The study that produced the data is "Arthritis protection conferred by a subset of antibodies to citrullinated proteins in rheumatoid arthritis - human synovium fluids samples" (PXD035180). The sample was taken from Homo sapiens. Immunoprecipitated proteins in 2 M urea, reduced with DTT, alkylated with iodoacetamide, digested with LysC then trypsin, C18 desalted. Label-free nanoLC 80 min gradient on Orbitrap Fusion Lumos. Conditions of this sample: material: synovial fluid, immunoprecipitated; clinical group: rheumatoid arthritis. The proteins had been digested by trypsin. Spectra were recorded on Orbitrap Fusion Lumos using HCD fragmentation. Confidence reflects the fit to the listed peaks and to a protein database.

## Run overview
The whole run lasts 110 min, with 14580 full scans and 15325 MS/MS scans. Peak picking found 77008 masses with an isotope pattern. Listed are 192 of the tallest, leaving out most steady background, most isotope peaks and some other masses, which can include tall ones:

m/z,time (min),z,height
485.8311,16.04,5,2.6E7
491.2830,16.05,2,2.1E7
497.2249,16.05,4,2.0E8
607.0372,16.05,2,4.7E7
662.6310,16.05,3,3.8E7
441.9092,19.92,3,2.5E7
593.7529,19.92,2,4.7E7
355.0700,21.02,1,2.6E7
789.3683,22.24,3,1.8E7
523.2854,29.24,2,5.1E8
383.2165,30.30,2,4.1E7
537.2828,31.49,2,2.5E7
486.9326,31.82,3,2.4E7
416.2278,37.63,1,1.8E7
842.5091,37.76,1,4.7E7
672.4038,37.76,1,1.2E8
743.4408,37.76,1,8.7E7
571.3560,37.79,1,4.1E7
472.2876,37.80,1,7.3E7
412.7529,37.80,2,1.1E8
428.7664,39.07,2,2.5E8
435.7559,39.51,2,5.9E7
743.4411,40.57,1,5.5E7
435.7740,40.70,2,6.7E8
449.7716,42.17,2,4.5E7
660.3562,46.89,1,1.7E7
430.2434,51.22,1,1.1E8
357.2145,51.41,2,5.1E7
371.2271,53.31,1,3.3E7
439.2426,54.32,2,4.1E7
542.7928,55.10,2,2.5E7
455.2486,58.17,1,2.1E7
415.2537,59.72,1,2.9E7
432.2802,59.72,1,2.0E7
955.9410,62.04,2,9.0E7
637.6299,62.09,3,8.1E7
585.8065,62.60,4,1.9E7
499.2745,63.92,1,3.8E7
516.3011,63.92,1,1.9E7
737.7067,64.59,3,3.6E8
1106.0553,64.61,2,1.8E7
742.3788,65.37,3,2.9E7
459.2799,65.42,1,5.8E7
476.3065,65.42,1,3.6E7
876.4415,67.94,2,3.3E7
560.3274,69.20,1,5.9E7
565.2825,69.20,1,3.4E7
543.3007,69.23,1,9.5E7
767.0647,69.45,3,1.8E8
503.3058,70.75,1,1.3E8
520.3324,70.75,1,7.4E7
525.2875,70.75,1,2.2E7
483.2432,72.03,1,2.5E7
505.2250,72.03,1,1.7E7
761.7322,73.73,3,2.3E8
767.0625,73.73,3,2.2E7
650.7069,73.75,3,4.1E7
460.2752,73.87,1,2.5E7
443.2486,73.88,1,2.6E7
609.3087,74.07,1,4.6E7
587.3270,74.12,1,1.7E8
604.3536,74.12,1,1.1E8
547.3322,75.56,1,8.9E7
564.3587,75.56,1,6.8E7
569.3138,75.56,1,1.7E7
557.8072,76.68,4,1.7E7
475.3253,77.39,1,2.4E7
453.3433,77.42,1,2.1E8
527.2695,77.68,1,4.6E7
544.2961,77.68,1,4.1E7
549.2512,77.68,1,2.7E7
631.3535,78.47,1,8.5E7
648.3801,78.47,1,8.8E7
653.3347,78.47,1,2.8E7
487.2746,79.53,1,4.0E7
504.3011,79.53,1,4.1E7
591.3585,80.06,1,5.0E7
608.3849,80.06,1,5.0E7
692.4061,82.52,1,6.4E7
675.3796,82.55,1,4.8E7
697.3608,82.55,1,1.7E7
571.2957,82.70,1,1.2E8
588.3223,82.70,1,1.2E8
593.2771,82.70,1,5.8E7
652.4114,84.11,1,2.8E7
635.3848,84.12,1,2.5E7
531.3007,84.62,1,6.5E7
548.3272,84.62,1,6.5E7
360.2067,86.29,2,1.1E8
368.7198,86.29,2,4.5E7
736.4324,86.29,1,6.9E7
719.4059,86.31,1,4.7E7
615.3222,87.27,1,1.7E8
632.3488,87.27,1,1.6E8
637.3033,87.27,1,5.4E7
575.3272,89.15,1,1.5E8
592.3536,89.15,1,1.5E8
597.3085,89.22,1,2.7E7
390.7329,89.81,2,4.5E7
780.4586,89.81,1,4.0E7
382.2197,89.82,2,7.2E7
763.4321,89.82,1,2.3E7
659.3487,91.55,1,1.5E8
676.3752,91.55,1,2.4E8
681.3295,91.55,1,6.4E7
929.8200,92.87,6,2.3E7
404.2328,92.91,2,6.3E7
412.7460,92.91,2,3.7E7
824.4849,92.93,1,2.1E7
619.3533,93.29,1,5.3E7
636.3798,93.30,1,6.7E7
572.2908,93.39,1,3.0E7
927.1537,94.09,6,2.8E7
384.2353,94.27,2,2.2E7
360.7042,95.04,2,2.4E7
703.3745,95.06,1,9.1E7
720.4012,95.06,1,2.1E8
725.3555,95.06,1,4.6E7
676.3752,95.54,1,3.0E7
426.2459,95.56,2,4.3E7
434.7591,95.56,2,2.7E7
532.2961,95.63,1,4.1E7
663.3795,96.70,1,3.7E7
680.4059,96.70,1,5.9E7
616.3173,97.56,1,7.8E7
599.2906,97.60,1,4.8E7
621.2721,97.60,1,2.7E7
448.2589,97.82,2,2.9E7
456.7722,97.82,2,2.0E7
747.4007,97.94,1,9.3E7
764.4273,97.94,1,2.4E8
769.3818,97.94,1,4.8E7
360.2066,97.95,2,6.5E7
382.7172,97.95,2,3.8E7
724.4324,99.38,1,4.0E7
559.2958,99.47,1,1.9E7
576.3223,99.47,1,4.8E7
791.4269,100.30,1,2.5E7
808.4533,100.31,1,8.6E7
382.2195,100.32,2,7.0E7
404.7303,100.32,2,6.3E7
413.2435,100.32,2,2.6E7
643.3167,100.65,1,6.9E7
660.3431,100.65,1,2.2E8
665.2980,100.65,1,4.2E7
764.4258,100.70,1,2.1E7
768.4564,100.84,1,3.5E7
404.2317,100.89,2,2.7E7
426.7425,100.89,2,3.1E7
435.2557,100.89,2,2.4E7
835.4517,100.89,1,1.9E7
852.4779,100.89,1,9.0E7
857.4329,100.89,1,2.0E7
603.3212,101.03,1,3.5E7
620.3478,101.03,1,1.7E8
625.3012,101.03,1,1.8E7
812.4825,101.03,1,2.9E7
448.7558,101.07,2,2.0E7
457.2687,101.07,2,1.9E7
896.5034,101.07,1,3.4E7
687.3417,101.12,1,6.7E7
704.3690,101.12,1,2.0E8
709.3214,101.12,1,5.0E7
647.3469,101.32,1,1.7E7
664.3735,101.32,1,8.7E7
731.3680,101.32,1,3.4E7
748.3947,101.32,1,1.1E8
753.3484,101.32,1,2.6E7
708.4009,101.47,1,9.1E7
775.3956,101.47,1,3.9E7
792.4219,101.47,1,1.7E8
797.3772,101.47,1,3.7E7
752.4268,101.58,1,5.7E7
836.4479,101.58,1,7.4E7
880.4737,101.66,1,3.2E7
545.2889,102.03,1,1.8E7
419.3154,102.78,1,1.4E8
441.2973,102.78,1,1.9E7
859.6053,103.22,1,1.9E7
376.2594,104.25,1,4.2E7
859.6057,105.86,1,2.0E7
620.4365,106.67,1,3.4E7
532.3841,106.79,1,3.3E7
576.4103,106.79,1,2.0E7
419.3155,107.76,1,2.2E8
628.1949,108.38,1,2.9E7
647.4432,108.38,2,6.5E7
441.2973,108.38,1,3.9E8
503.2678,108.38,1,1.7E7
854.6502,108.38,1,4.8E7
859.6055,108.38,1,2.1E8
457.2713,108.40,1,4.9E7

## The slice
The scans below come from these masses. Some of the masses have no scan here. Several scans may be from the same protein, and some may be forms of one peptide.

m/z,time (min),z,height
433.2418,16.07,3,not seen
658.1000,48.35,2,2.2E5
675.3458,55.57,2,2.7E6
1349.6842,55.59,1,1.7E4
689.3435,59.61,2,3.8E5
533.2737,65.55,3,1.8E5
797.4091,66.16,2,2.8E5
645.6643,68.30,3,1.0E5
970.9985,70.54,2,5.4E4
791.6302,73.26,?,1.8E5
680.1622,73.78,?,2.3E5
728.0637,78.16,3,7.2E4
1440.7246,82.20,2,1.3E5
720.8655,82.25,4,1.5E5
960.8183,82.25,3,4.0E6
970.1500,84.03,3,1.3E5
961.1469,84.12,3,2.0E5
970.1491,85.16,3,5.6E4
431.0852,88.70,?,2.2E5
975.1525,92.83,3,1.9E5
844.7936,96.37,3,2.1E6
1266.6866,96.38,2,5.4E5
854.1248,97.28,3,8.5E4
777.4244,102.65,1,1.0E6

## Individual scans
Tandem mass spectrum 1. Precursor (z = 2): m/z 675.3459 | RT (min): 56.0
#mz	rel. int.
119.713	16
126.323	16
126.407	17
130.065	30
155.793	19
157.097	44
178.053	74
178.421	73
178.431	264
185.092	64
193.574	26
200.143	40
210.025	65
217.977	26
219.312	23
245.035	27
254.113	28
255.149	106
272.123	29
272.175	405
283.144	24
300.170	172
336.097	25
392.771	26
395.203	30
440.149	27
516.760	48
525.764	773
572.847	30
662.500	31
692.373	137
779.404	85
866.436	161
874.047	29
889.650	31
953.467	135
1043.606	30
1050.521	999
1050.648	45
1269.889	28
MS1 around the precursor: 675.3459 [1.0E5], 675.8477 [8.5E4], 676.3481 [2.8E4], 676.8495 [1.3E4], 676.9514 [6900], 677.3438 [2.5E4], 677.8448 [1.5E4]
Proposed peptide: WLPSSSPVTGYR (very high, 99%)
Matched peaks: 157.097 = internal PS-CO, 185.092 = internal PS, 254.113 = internal PSS-H2O, 272.123 = internal PSS, 272.175 = a2, 300.170 = b2, 395.203 = y3, 516.760 = y10-H2O++, 525.764 = y10++, 692.373 = y6, 779.404 = y7, 866.436 = y8, 953.467 = y9, 1050.521 = y10

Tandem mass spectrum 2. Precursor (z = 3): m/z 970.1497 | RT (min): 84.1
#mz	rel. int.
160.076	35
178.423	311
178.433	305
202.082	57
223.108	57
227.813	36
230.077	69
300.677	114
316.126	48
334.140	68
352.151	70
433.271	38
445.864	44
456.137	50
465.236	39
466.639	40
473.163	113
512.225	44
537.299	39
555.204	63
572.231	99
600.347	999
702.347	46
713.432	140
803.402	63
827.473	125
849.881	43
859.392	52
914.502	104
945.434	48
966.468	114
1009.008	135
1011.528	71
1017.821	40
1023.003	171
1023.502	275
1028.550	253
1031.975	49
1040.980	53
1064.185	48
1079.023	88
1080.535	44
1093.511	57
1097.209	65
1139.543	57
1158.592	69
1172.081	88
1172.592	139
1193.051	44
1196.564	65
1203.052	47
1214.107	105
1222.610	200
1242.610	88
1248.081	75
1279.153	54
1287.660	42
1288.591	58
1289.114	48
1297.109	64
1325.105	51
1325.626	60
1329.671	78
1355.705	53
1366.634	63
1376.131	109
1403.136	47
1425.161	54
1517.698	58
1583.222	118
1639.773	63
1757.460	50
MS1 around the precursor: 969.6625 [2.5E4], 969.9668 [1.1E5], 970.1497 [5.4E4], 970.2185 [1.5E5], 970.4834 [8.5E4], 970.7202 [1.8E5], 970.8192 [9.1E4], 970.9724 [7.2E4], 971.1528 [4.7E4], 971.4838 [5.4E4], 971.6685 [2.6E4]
Proposed peptide: SYTITGLQPGT[Formyl]DYKIYLYTLNDNAR (very low, 30%); or another sequence or form (moderate, 70%)
Matched peaks: 223.108 = a2, 334.140 = b3-H2O, 352.151 = b3, 465.236 = b4, 702.347 = y6, 803.402 = y7, 966.468 = y8, 1023.003 = y17++, 1023.502 = y17++ 13C, 1172.081 = y20++, 1172.592 = y20++ 13C, 1214.107 = y21-NH3++, 1222.610 = y21++, 1242.610 = y10, 1279.153 = y22++, 1329.671 = y23++, 1355.705 = y11

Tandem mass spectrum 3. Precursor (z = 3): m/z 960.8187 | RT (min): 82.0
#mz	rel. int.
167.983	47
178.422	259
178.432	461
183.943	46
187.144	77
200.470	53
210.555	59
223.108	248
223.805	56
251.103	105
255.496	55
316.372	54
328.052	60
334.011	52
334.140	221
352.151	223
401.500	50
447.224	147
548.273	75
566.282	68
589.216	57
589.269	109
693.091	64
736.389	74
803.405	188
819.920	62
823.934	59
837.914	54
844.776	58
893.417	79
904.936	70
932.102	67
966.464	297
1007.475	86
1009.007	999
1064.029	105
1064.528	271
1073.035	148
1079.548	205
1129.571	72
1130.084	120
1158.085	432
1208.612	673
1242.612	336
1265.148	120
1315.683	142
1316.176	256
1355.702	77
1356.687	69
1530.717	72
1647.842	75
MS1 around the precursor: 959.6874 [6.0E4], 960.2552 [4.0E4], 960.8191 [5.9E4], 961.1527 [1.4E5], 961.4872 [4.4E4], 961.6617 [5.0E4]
Proposed peptide: SYTITGLQPGTDYKIYLYTLNDNAR (very high, 99%)
Matched peaks: 223.108 = a2, 251.103 = b2, 334.140 = b3-H2O, 352.151 = b3, 447.224 = b4-H2O, 548.273 = b5-H2O, 566.282 = b5, 589.269 = y5, 736.389 = b7, 803.405 = y7, 819.920 = b15++, 823.934 = y13++, 966.464 = y8, 1009.007 = y17++, 1064.029 = y18-H2O++, 1064.528 = y18-NH3++, 1073.035 = y18++, 1079.548 = y9, 1129.571 = y19++, 1158.085 = y20++, 1208.612 = y21++, 1242.612 = y10, 1265.148 = y22++, 1315.683 = y23++, 1316.176 = y23++ 13C, 1355.702 = y11

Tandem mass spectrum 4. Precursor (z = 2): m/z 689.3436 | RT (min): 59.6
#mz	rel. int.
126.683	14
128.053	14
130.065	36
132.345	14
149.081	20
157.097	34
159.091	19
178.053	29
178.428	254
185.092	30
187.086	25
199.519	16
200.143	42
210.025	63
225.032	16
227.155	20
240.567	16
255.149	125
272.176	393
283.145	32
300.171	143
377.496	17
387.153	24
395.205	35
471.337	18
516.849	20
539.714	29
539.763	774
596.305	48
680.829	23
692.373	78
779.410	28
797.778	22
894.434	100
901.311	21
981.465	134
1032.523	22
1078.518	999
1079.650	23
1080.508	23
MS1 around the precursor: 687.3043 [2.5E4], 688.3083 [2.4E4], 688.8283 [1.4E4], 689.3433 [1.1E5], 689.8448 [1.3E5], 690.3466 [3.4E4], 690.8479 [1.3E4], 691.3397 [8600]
Relative to scan 1, the neutral mass is about 28.00 Da heavier. The peaks in common include that scan's b2, y3, y6 and y7. Shifted by that mass, divided by the ion's charge: that scan's y8 to 894.434, y9 to 981.465, y10 to 1078.518, y10++ to 539.763.
Proposed peptide: WLPSS[Formyl]SPVTGYR (high, 85%); or another sequence or form (very low, 15%)
Matched peaks: 157.097 = internal PS-CO, 159.091 = imm(W), 185.092 = internal PS, 272.176 = a2, 300.171 = b2, 387.153 = internal PSS[Formyl]S, 395.205 = y3, 539.763 = y10++, 596.305 = y11++, 680.829 = p-NH3++, 692.373 = y6, 779.410 = y7, 894.434 = y8, 981.465 = y9, 1078.518 = y10

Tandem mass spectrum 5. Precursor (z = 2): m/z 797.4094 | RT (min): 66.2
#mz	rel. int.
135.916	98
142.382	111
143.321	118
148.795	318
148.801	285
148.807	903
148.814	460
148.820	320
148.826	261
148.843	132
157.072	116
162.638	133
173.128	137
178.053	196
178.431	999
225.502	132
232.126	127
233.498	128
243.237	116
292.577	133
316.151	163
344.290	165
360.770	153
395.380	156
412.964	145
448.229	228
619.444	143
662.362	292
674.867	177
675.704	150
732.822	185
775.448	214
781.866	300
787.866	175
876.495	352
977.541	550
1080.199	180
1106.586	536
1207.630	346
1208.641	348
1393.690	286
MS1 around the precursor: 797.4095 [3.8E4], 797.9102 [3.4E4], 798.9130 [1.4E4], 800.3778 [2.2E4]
Proposed peptide: VTDATETTITISWR (very high, 99%)
Matched peaks: 173.128 = a2, 316.151 = b3, 448.229 = y3, 662.362 = y5, 775.448 = y6, 876.495 = y7, 977.541 = y8, 1106.586 = y9, 1207.630 = y10, 1208.641 = y10 13C, 1393.690 = y12

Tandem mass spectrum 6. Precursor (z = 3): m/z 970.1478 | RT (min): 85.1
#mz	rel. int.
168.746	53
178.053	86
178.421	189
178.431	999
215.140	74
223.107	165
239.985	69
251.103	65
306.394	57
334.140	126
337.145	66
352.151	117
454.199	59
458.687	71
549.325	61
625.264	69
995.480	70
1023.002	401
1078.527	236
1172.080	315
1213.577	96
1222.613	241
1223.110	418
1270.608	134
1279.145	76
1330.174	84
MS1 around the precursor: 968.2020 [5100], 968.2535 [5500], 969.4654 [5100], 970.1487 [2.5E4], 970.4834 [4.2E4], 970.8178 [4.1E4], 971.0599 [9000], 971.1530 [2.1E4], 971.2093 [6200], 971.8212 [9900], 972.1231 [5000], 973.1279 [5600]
Proposed peptide: SYTITGLQPGTDYKIYLYT[Formyl]LNDNAR (very low, 35%); or another sequence or form (moderate, 65%)
Matched peaks: 215.140 = internal TI, 223.107 = a2, 251.103 = b2, 334.140 = b3-H2O, 352.151 = b3, 1023.002 = y17++, 1078.527 = y18-NH3++, 1172.080 = y20++, 1222.613 = y21++, 1223.110 = y21++ 13C, 1270.608 = y10, 1279.145 = y22++

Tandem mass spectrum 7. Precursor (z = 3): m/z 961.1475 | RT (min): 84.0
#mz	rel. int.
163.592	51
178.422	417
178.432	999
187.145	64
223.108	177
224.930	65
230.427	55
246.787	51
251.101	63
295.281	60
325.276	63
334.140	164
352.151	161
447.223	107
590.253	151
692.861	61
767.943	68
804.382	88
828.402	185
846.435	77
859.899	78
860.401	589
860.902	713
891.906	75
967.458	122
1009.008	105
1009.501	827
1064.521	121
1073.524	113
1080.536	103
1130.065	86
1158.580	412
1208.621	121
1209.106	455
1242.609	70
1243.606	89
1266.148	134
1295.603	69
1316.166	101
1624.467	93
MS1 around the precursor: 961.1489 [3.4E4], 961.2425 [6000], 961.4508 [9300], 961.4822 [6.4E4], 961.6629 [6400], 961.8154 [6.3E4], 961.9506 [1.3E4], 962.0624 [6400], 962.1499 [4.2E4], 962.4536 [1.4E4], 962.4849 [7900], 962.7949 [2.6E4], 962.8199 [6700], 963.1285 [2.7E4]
Relative to scan 3, this peptide measures about 0.99 Da heavier. The peaks in common include that scan's b2 and b3. Shifted by that mass: scan 3's y5 to 590.253, y7 to 804.382, y8 to 967.458, y9 to 1080.536, y10 to 1243.606.
Proposed peptide: SYTITGLQPGTDYKIYLYTLN[Deamidated]DNAR (low, 60%); or SYTITGLQPGTDYKIYLYTLNDN[Deamidated]AR (very low, 35%)
The site of the modification is ambiguous.
Matched peaks, assuming the first: 223.108 = a2, 251.101 = b2, 334.140 = b3-H2O, 352.151 = b3, 447.223 = b4-H2O, 590.253 = y5, 804.382 = y7, 846.435 = b8-H2O, 967.458 = y8, 1009.501 = y17++, 1064.521 = y18-H2O++, 1073.524 = y18++, 1080.536 = y9, 1130.065 = y19++, 1158.580 = y20++, 1209.106 = y21++, 1243.606 = y10, 1316.166 = y23++

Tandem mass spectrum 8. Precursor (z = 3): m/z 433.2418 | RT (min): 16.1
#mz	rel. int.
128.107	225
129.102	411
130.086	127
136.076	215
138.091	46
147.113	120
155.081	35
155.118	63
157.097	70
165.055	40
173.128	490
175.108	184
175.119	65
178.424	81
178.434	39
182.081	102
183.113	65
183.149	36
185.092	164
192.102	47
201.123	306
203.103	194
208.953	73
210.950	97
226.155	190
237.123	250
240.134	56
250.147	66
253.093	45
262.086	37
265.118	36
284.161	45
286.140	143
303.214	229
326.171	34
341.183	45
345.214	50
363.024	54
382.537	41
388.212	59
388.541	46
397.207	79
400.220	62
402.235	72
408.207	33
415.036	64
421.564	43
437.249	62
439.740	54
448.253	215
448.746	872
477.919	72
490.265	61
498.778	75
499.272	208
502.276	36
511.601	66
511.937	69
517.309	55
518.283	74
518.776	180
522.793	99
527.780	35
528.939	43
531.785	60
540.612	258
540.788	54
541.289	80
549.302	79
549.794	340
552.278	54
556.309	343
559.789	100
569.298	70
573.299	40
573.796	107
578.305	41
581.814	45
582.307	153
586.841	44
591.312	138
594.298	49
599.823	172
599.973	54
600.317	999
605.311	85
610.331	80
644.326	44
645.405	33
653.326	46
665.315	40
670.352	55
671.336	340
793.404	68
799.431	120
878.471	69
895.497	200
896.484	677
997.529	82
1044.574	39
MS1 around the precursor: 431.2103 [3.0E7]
Proposed peptide: VTTTPKNGPGPTK (very high, 99%)
Matched peaks: 129.102 = y1-H2O, 130.086 = y1-NH3, 147.113 = y1, 173.128 = a2, 183.113 = b2-H2O, 201.123 = b2, 250.147 = y5++, 284.161 = b3-H2O, 345.214 = y3, 400.220 = b8++, 402.235 = y4, 439.740 = b9-H2O++, 448.253 = y9++, 448.746 = b9++, 490.265 = y10-NH3++, 498.778 = y10++, 540.788 = y11-NH3++, 549.302 = y11++, 556.309 = y6, 591.312 = y12-NH3++, 599.823 = y12++, 653.326 = y7-NH3, 670.352 = y7, 799.431 = b8, 878.471 = b9-H2O, 895.497 = y9, 896.484 = b9

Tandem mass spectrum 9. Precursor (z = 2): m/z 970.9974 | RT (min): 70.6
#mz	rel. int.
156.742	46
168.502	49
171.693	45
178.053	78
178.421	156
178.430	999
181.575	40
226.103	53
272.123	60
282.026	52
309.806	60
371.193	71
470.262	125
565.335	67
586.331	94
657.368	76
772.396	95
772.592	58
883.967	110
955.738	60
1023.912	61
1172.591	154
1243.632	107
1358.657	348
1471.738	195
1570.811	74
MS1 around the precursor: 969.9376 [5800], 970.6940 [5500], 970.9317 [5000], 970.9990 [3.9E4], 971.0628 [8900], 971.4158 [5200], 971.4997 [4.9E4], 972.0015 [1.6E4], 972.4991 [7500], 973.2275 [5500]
Proposed peptide: SSPVVIDAS[Formyl]TAIDAPSNLR (low, 55%); or SSPVVIDAST[Formyl]AIDAPSNLR (very low, 30%); or another sequence or form (very low, 15%)
The site of the modification is ambiguous.
Matched peaks, assuming the first: 272.123 = b3, 371.193 = b4, 470.262 = b5, 565.335 = b6-H2O, 586.331 = y5, 657.368 = y6, 772.396 = y7, 883.967 = y17++, 1172.591 = y11, 1243.632 = y12, 1358.657 = y13, 1471.738 = y14, 1570.811 = y15

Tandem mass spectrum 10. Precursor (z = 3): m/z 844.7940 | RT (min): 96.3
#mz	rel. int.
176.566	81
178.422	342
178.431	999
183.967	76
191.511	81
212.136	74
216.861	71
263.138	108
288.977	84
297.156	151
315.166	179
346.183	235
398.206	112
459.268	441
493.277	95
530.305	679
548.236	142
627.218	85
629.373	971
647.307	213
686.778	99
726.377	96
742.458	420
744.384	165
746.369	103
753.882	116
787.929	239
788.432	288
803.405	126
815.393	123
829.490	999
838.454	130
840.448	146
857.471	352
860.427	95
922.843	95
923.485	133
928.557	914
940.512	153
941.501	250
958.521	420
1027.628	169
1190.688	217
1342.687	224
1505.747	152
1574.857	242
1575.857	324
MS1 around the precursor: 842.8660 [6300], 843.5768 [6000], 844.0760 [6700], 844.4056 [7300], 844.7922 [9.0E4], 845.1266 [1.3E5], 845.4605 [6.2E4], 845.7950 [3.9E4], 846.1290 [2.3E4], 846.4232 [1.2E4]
Proposed peptide: NSITLTNLTPGTEYVVSIVALNGR (very high, 99%)
Matched peaks: 263.138 = internal YV, 297.156 = b3-H2O, 315.166 = b3, 346.183 = y3, 398.206 = b4-H2O, 459.268 = y4, 530.305 = y5, 548.236 = internal PGTEY, 629.373 = y6, 647.307 = internal PGTEYV, 726.377 = b7-H2O, 742.458 = y7, 744.384 = b7, 787.929 = y15++, 788.432 = y15++ 13C, 829.490 = y8, 838.454 = y16++, 840.448 = b8-NH3, 857.471 = b8, 928.557 = y9, 940.512 = b9-H2O, 941.501 = b9-NH3, 958.521 = b9, 1027.628 = y10, 1190.688 = y11, 1342.687 = b13, 1505.747 = b14, 1574.857 = y15, 1575.857 = y15 13C

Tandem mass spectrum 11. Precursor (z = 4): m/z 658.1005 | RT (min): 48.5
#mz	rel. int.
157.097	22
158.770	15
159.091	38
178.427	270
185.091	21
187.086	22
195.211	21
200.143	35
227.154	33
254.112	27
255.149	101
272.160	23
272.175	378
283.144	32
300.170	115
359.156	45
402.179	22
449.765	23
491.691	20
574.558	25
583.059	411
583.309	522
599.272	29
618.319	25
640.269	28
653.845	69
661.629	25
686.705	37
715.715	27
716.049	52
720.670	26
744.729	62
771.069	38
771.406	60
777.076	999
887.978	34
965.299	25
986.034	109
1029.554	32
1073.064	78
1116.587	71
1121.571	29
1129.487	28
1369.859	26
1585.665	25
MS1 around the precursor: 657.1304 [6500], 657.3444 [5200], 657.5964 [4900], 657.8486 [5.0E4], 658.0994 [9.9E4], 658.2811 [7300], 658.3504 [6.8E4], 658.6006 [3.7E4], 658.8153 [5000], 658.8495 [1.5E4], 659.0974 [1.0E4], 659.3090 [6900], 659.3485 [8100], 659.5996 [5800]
Proposed peptide: WLPSSSPVTGYRVTTTPKNGPGPTK picked at isotope +1 (high, 90%)
Matched peaks: 157.097 = internal PS-CO, 159.091 = imm(W), 185.091 = internal PS, 272.175 = a2, 300.170 = b2, 359.156 = internal PSSS, 583.059 = y23++++, 583.309 = y23++++ 13C, 686.705 = y20+++, 715.715 = y21+++, 716.049 = y21+++ 13C, 744.729 = y22+++, 777.076 = y23+++, 887.978 = y17++, 986.034 = y19++, 1029.554 = y20++, 1073.064 = y21++, 1116.587 = y22++

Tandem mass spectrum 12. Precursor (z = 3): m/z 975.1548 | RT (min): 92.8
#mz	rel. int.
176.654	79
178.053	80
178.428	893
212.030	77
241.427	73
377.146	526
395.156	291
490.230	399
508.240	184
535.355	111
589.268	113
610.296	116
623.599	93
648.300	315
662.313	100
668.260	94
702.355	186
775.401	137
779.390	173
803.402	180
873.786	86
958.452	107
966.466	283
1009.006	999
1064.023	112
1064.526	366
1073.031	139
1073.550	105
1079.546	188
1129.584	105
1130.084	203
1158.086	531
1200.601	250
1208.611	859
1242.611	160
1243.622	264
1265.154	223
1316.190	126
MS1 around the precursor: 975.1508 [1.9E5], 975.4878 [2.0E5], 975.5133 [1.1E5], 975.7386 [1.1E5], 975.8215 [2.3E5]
Against scan 3, this peptide measures about 43.01 Da heavier. Shared peaks include scan 3's y9, y10, y17++, y18++, y19++, y20++, y21++ and y22++. Moved by the same mass: that scan's b3 to 395.156, b7 to 779.390.
Proposed peptide: [Carbamyl]-SYTITGLQPGTDYKIYLYTLNDNAR (high, 90%)
Matched peaks: 377.146 = b3-H2O, 395.156 = b3, 490.230 = b4-H2O, 508.240 = b4, 589.268 = y5, 648.300 = b6-H2O, 662.313 = internal PGTDYK, 702.355 = y6, 779.390 = b7, 803.402 = y7, 966.466 = y8, 1009.006 = y17++, 1064.023 = y18-H2O++, 1064.526 = y18-NH3++, 1073.031 = y18++, 1079.546 = y9, 1129.584 = y19++, 1130.084 = y19++ 13C, 1158.086 = y20++, 1208.611 = y21++, 1242.611 = y10, 1265.154 = y22++

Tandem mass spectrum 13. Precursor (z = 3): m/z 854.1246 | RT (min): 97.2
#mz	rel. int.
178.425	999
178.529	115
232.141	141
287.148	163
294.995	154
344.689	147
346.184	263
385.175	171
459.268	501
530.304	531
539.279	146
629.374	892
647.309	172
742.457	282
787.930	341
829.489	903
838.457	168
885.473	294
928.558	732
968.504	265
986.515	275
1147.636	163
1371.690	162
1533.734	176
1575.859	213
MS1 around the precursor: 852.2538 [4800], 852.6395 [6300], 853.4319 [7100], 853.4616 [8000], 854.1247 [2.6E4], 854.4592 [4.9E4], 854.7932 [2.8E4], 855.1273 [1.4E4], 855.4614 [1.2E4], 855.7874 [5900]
Proposed peptide: NS[Formyl]ITLTNLTPGTEYVVSIVALNGR (very low, 20%); or NSIT[Formyl]LTNLTPGTEYVVSIVALNGR (very low, 10%); or another sequence or form (moderate, 70%)
The site of the modification is ambiguous.
Matched peaks, assuming the first: 232.141 = y2, 346.184 = y3, 385.175 = internal PGTE, 459.268 = y4, 530.304 = y5, 539.279 = b5-H2O, 629.374 = y6, 647.309 = internal PGTEYV, 742.457 = y7, 787.930 = y15++, 829.489 = y8, 838.457 = y16++, 885.473 = b8, 928.558 = y9, 968.504 = b9-H2O, 986.515 = b9, 1533.734 = b14

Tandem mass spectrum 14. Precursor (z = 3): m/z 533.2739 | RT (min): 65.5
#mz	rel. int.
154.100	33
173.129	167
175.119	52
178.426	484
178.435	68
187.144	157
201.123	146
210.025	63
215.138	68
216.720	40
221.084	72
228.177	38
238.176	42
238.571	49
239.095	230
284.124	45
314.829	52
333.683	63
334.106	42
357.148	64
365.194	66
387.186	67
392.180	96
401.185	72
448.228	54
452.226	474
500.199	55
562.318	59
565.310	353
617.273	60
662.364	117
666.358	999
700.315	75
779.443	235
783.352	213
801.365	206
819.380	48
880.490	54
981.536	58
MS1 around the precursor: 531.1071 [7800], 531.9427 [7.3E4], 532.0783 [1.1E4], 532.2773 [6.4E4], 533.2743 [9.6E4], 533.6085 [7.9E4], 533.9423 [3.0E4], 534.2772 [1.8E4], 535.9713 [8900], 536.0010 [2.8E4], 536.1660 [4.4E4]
Relative to scan 5, this peptide measures about 4.00 Da heavier. Moved by the same mass: scan 5's y3 to 452.226, y5 to 666.358, y6 to 779.443, y7 to 880.490, y8 to 981.536.
Proposed peptide: VTDATETTITISW[Trp->Kynurenin]R (high, 90%)
Matched peaks: 173.129 = a2, 175.119 = y1, 187.144 = internal TI-CO, 201.123 = b2, 215.138 = internal TI, 333.683 = y5++, 365.194 = y2, 387.186 = b4, 452.226 = y3, 565.310 = y4, 617.273 = b6, 666.358 = y5, 700.315 = b7-H2O, 779.443 = y6, 801.365 = b8-H2O, 819.380 = b8, 880.490 = y7, 981.536 = y8

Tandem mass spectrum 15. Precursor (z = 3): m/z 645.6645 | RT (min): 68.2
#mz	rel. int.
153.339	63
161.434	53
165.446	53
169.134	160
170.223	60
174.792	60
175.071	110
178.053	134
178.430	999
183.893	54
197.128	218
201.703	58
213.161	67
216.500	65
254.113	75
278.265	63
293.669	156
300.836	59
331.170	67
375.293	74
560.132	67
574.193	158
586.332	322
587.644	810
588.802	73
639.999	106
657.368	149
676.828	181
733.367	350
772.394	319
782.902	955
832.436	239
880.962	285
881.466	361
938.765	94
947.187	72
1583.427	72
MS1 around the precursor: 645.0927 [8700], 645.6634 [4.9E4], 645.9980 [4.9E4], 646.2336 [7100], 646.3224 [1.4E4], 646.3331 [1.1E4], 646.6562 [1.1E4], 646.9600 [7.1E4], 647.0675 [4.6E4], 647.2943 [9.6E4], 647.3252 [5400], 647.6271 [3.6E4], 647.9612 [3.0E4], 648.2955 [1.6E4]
Proposed peptide: SSPVVIDASTAIDAPSNLR, carrying a sodium ion in place of a proton (+21.982 Da) at an undetermined site (low, 40%); or another sequence or form (low, 60%)
Matched peaks: 169.134 = internal PV-CO, 175.071 = b2, 197.128 = internal PV, 213.161 = internal VI, 254.113 = b3-H2O, 293.669 = y5++, 586.332 = y5, 587.644 = y17+++, 657.368 = y6, 676.828 = y13++, 733.367 = y14++, 772.394 = y7, 782.902 = y15++, 832.436 = y16++, 880.962 = y17++, 881.466 = y17++ 13C

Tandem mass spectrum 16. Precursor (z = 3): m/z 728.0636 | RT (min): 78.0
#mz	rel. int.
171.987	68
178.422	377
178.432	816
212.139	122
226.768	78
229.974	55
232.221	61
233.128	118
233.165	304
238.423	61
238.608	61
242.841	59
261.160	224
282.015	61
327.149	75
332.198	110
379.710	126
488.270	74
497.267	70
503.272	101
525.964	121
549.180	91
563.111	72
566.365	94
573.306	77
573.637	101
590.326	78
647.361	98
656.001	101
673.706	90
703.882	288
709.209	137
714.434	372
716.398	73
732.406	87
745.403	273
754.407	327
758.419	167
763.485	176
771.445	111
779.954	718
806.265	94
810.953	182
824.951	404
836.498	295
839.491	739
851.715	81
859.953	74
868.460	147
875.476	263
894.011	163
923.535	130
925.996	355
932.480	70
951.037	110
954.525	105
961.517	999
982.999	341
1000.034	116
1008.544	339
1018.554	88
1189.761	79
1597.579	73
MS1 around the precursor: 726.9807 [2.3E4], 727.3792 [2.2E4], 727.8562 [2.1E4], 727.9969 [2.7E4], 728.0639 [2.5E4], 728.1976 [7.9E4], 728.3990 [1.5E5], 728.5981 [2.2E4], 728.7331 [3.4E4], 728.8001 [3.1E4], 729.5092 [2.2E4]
Proposed peptide: FLATTPNS[Formyl]LLVSWQPPRAR (very low, 15%); or FLATTPNSLLVS[Formyl]WQPPRAR (very low, 15%); or another sequence or form (moderate, 70%)
The site of the modification is ambiguous.
Matched peaks, assuming the first: 233.165 = a2, 261.160 = b2, 332.198 = b3, 824.951 = y14++, 875.476 = y15++, 925.996 = y16++, 961.517 = y17++

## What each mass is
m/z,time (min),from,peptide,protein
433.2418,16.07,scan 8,VTTTPKNGPGPTK,FN1
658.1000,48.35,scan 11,WLPSSSPVTGYRVTTTPKNGPGPTK picked at isotope +1,FN1
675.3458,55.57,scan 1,WLPSSSPVTGYR,FN1
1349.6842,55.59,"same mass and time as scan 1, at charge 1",WLPSSSPVTGYR,FN1
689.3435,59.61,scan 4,WLPSS[Formyl]SPVTGYR,FN1
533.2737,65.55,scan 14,VTDATETTITISW[Trp->Kynurenin]R,FN1
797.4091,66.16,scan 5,VTDATETTITISWR,FN1
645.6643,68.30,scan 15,SSPVVIDASTAIDAPSNLR with a sodium ion in place of a proton (+21.982 Da); the site is not settled (only a guess),"FN1, if the peptide is right"
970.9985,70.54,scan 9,SSPVVIDAS[Formyl]TAIDAPSNLR (site uncertain),FN1
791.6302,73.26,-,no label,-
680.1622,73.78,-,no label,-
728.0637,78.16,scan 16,FLATTPNS[Formyl]LLVSWQPPRAR (only a guess),"FN1, if the peptide is right"
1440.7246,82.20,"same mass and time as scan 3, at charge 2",SYTITGLQPGTDYKIYLYTLNDNAR,FN1
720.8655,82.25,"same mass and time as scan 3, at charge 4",SYTITGLQPGTDYKIYLYTLNDNAR,FN1
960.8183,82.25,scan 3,SYTITGLQPGTDYKIYLYTLNDNAR,FN1
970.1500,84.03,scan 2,SYTITGLQPGT[Formyl]DYKIYLYTLNDNAR (only a guess),"FN1, if the peptide is right"
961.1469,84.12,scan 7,SYTITGLQPGTDYKIYLYTLN[Deamidated]DNAR (site uncertain),FN1
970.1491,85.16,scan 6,SYTITGLQPGTDYKIYLYT[Formyl]LNDNAR (only a guess),"FN1, if the peptide is right"
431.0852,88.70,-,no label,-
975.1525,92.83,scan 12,[Carbamyl]-SYTITGLQPGTDYKIYLYTLNDNAR,FN1
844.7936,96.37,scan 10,NSITLTNLTPGTEYVVSIVALNGR,FN1
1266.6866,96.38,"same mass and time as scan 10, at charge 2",NSITLTNLTPGTEYVVSIVALNGR,FN1
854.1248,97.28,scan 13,NS[Formyl]ITLTNLTPGTEYVVSIVALNGR (only a guess),"FN1, if the peptide is right"
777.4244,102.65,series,"probably an ethoxylated polymer, in a series with steps of C2H4O",-

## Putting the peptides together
- Scans 1, 3, 4, 5, 7, 8, 9, 10, 11, 12 and 14: 7 peptides of Fibronectin (FN1, P02751). These scans cover residues 1502-1525, 1653-1677, 1913-1926 and 1958-2001 of its 2477 residues. Scans 2, 6, 13, 15 and 16 may belong here too.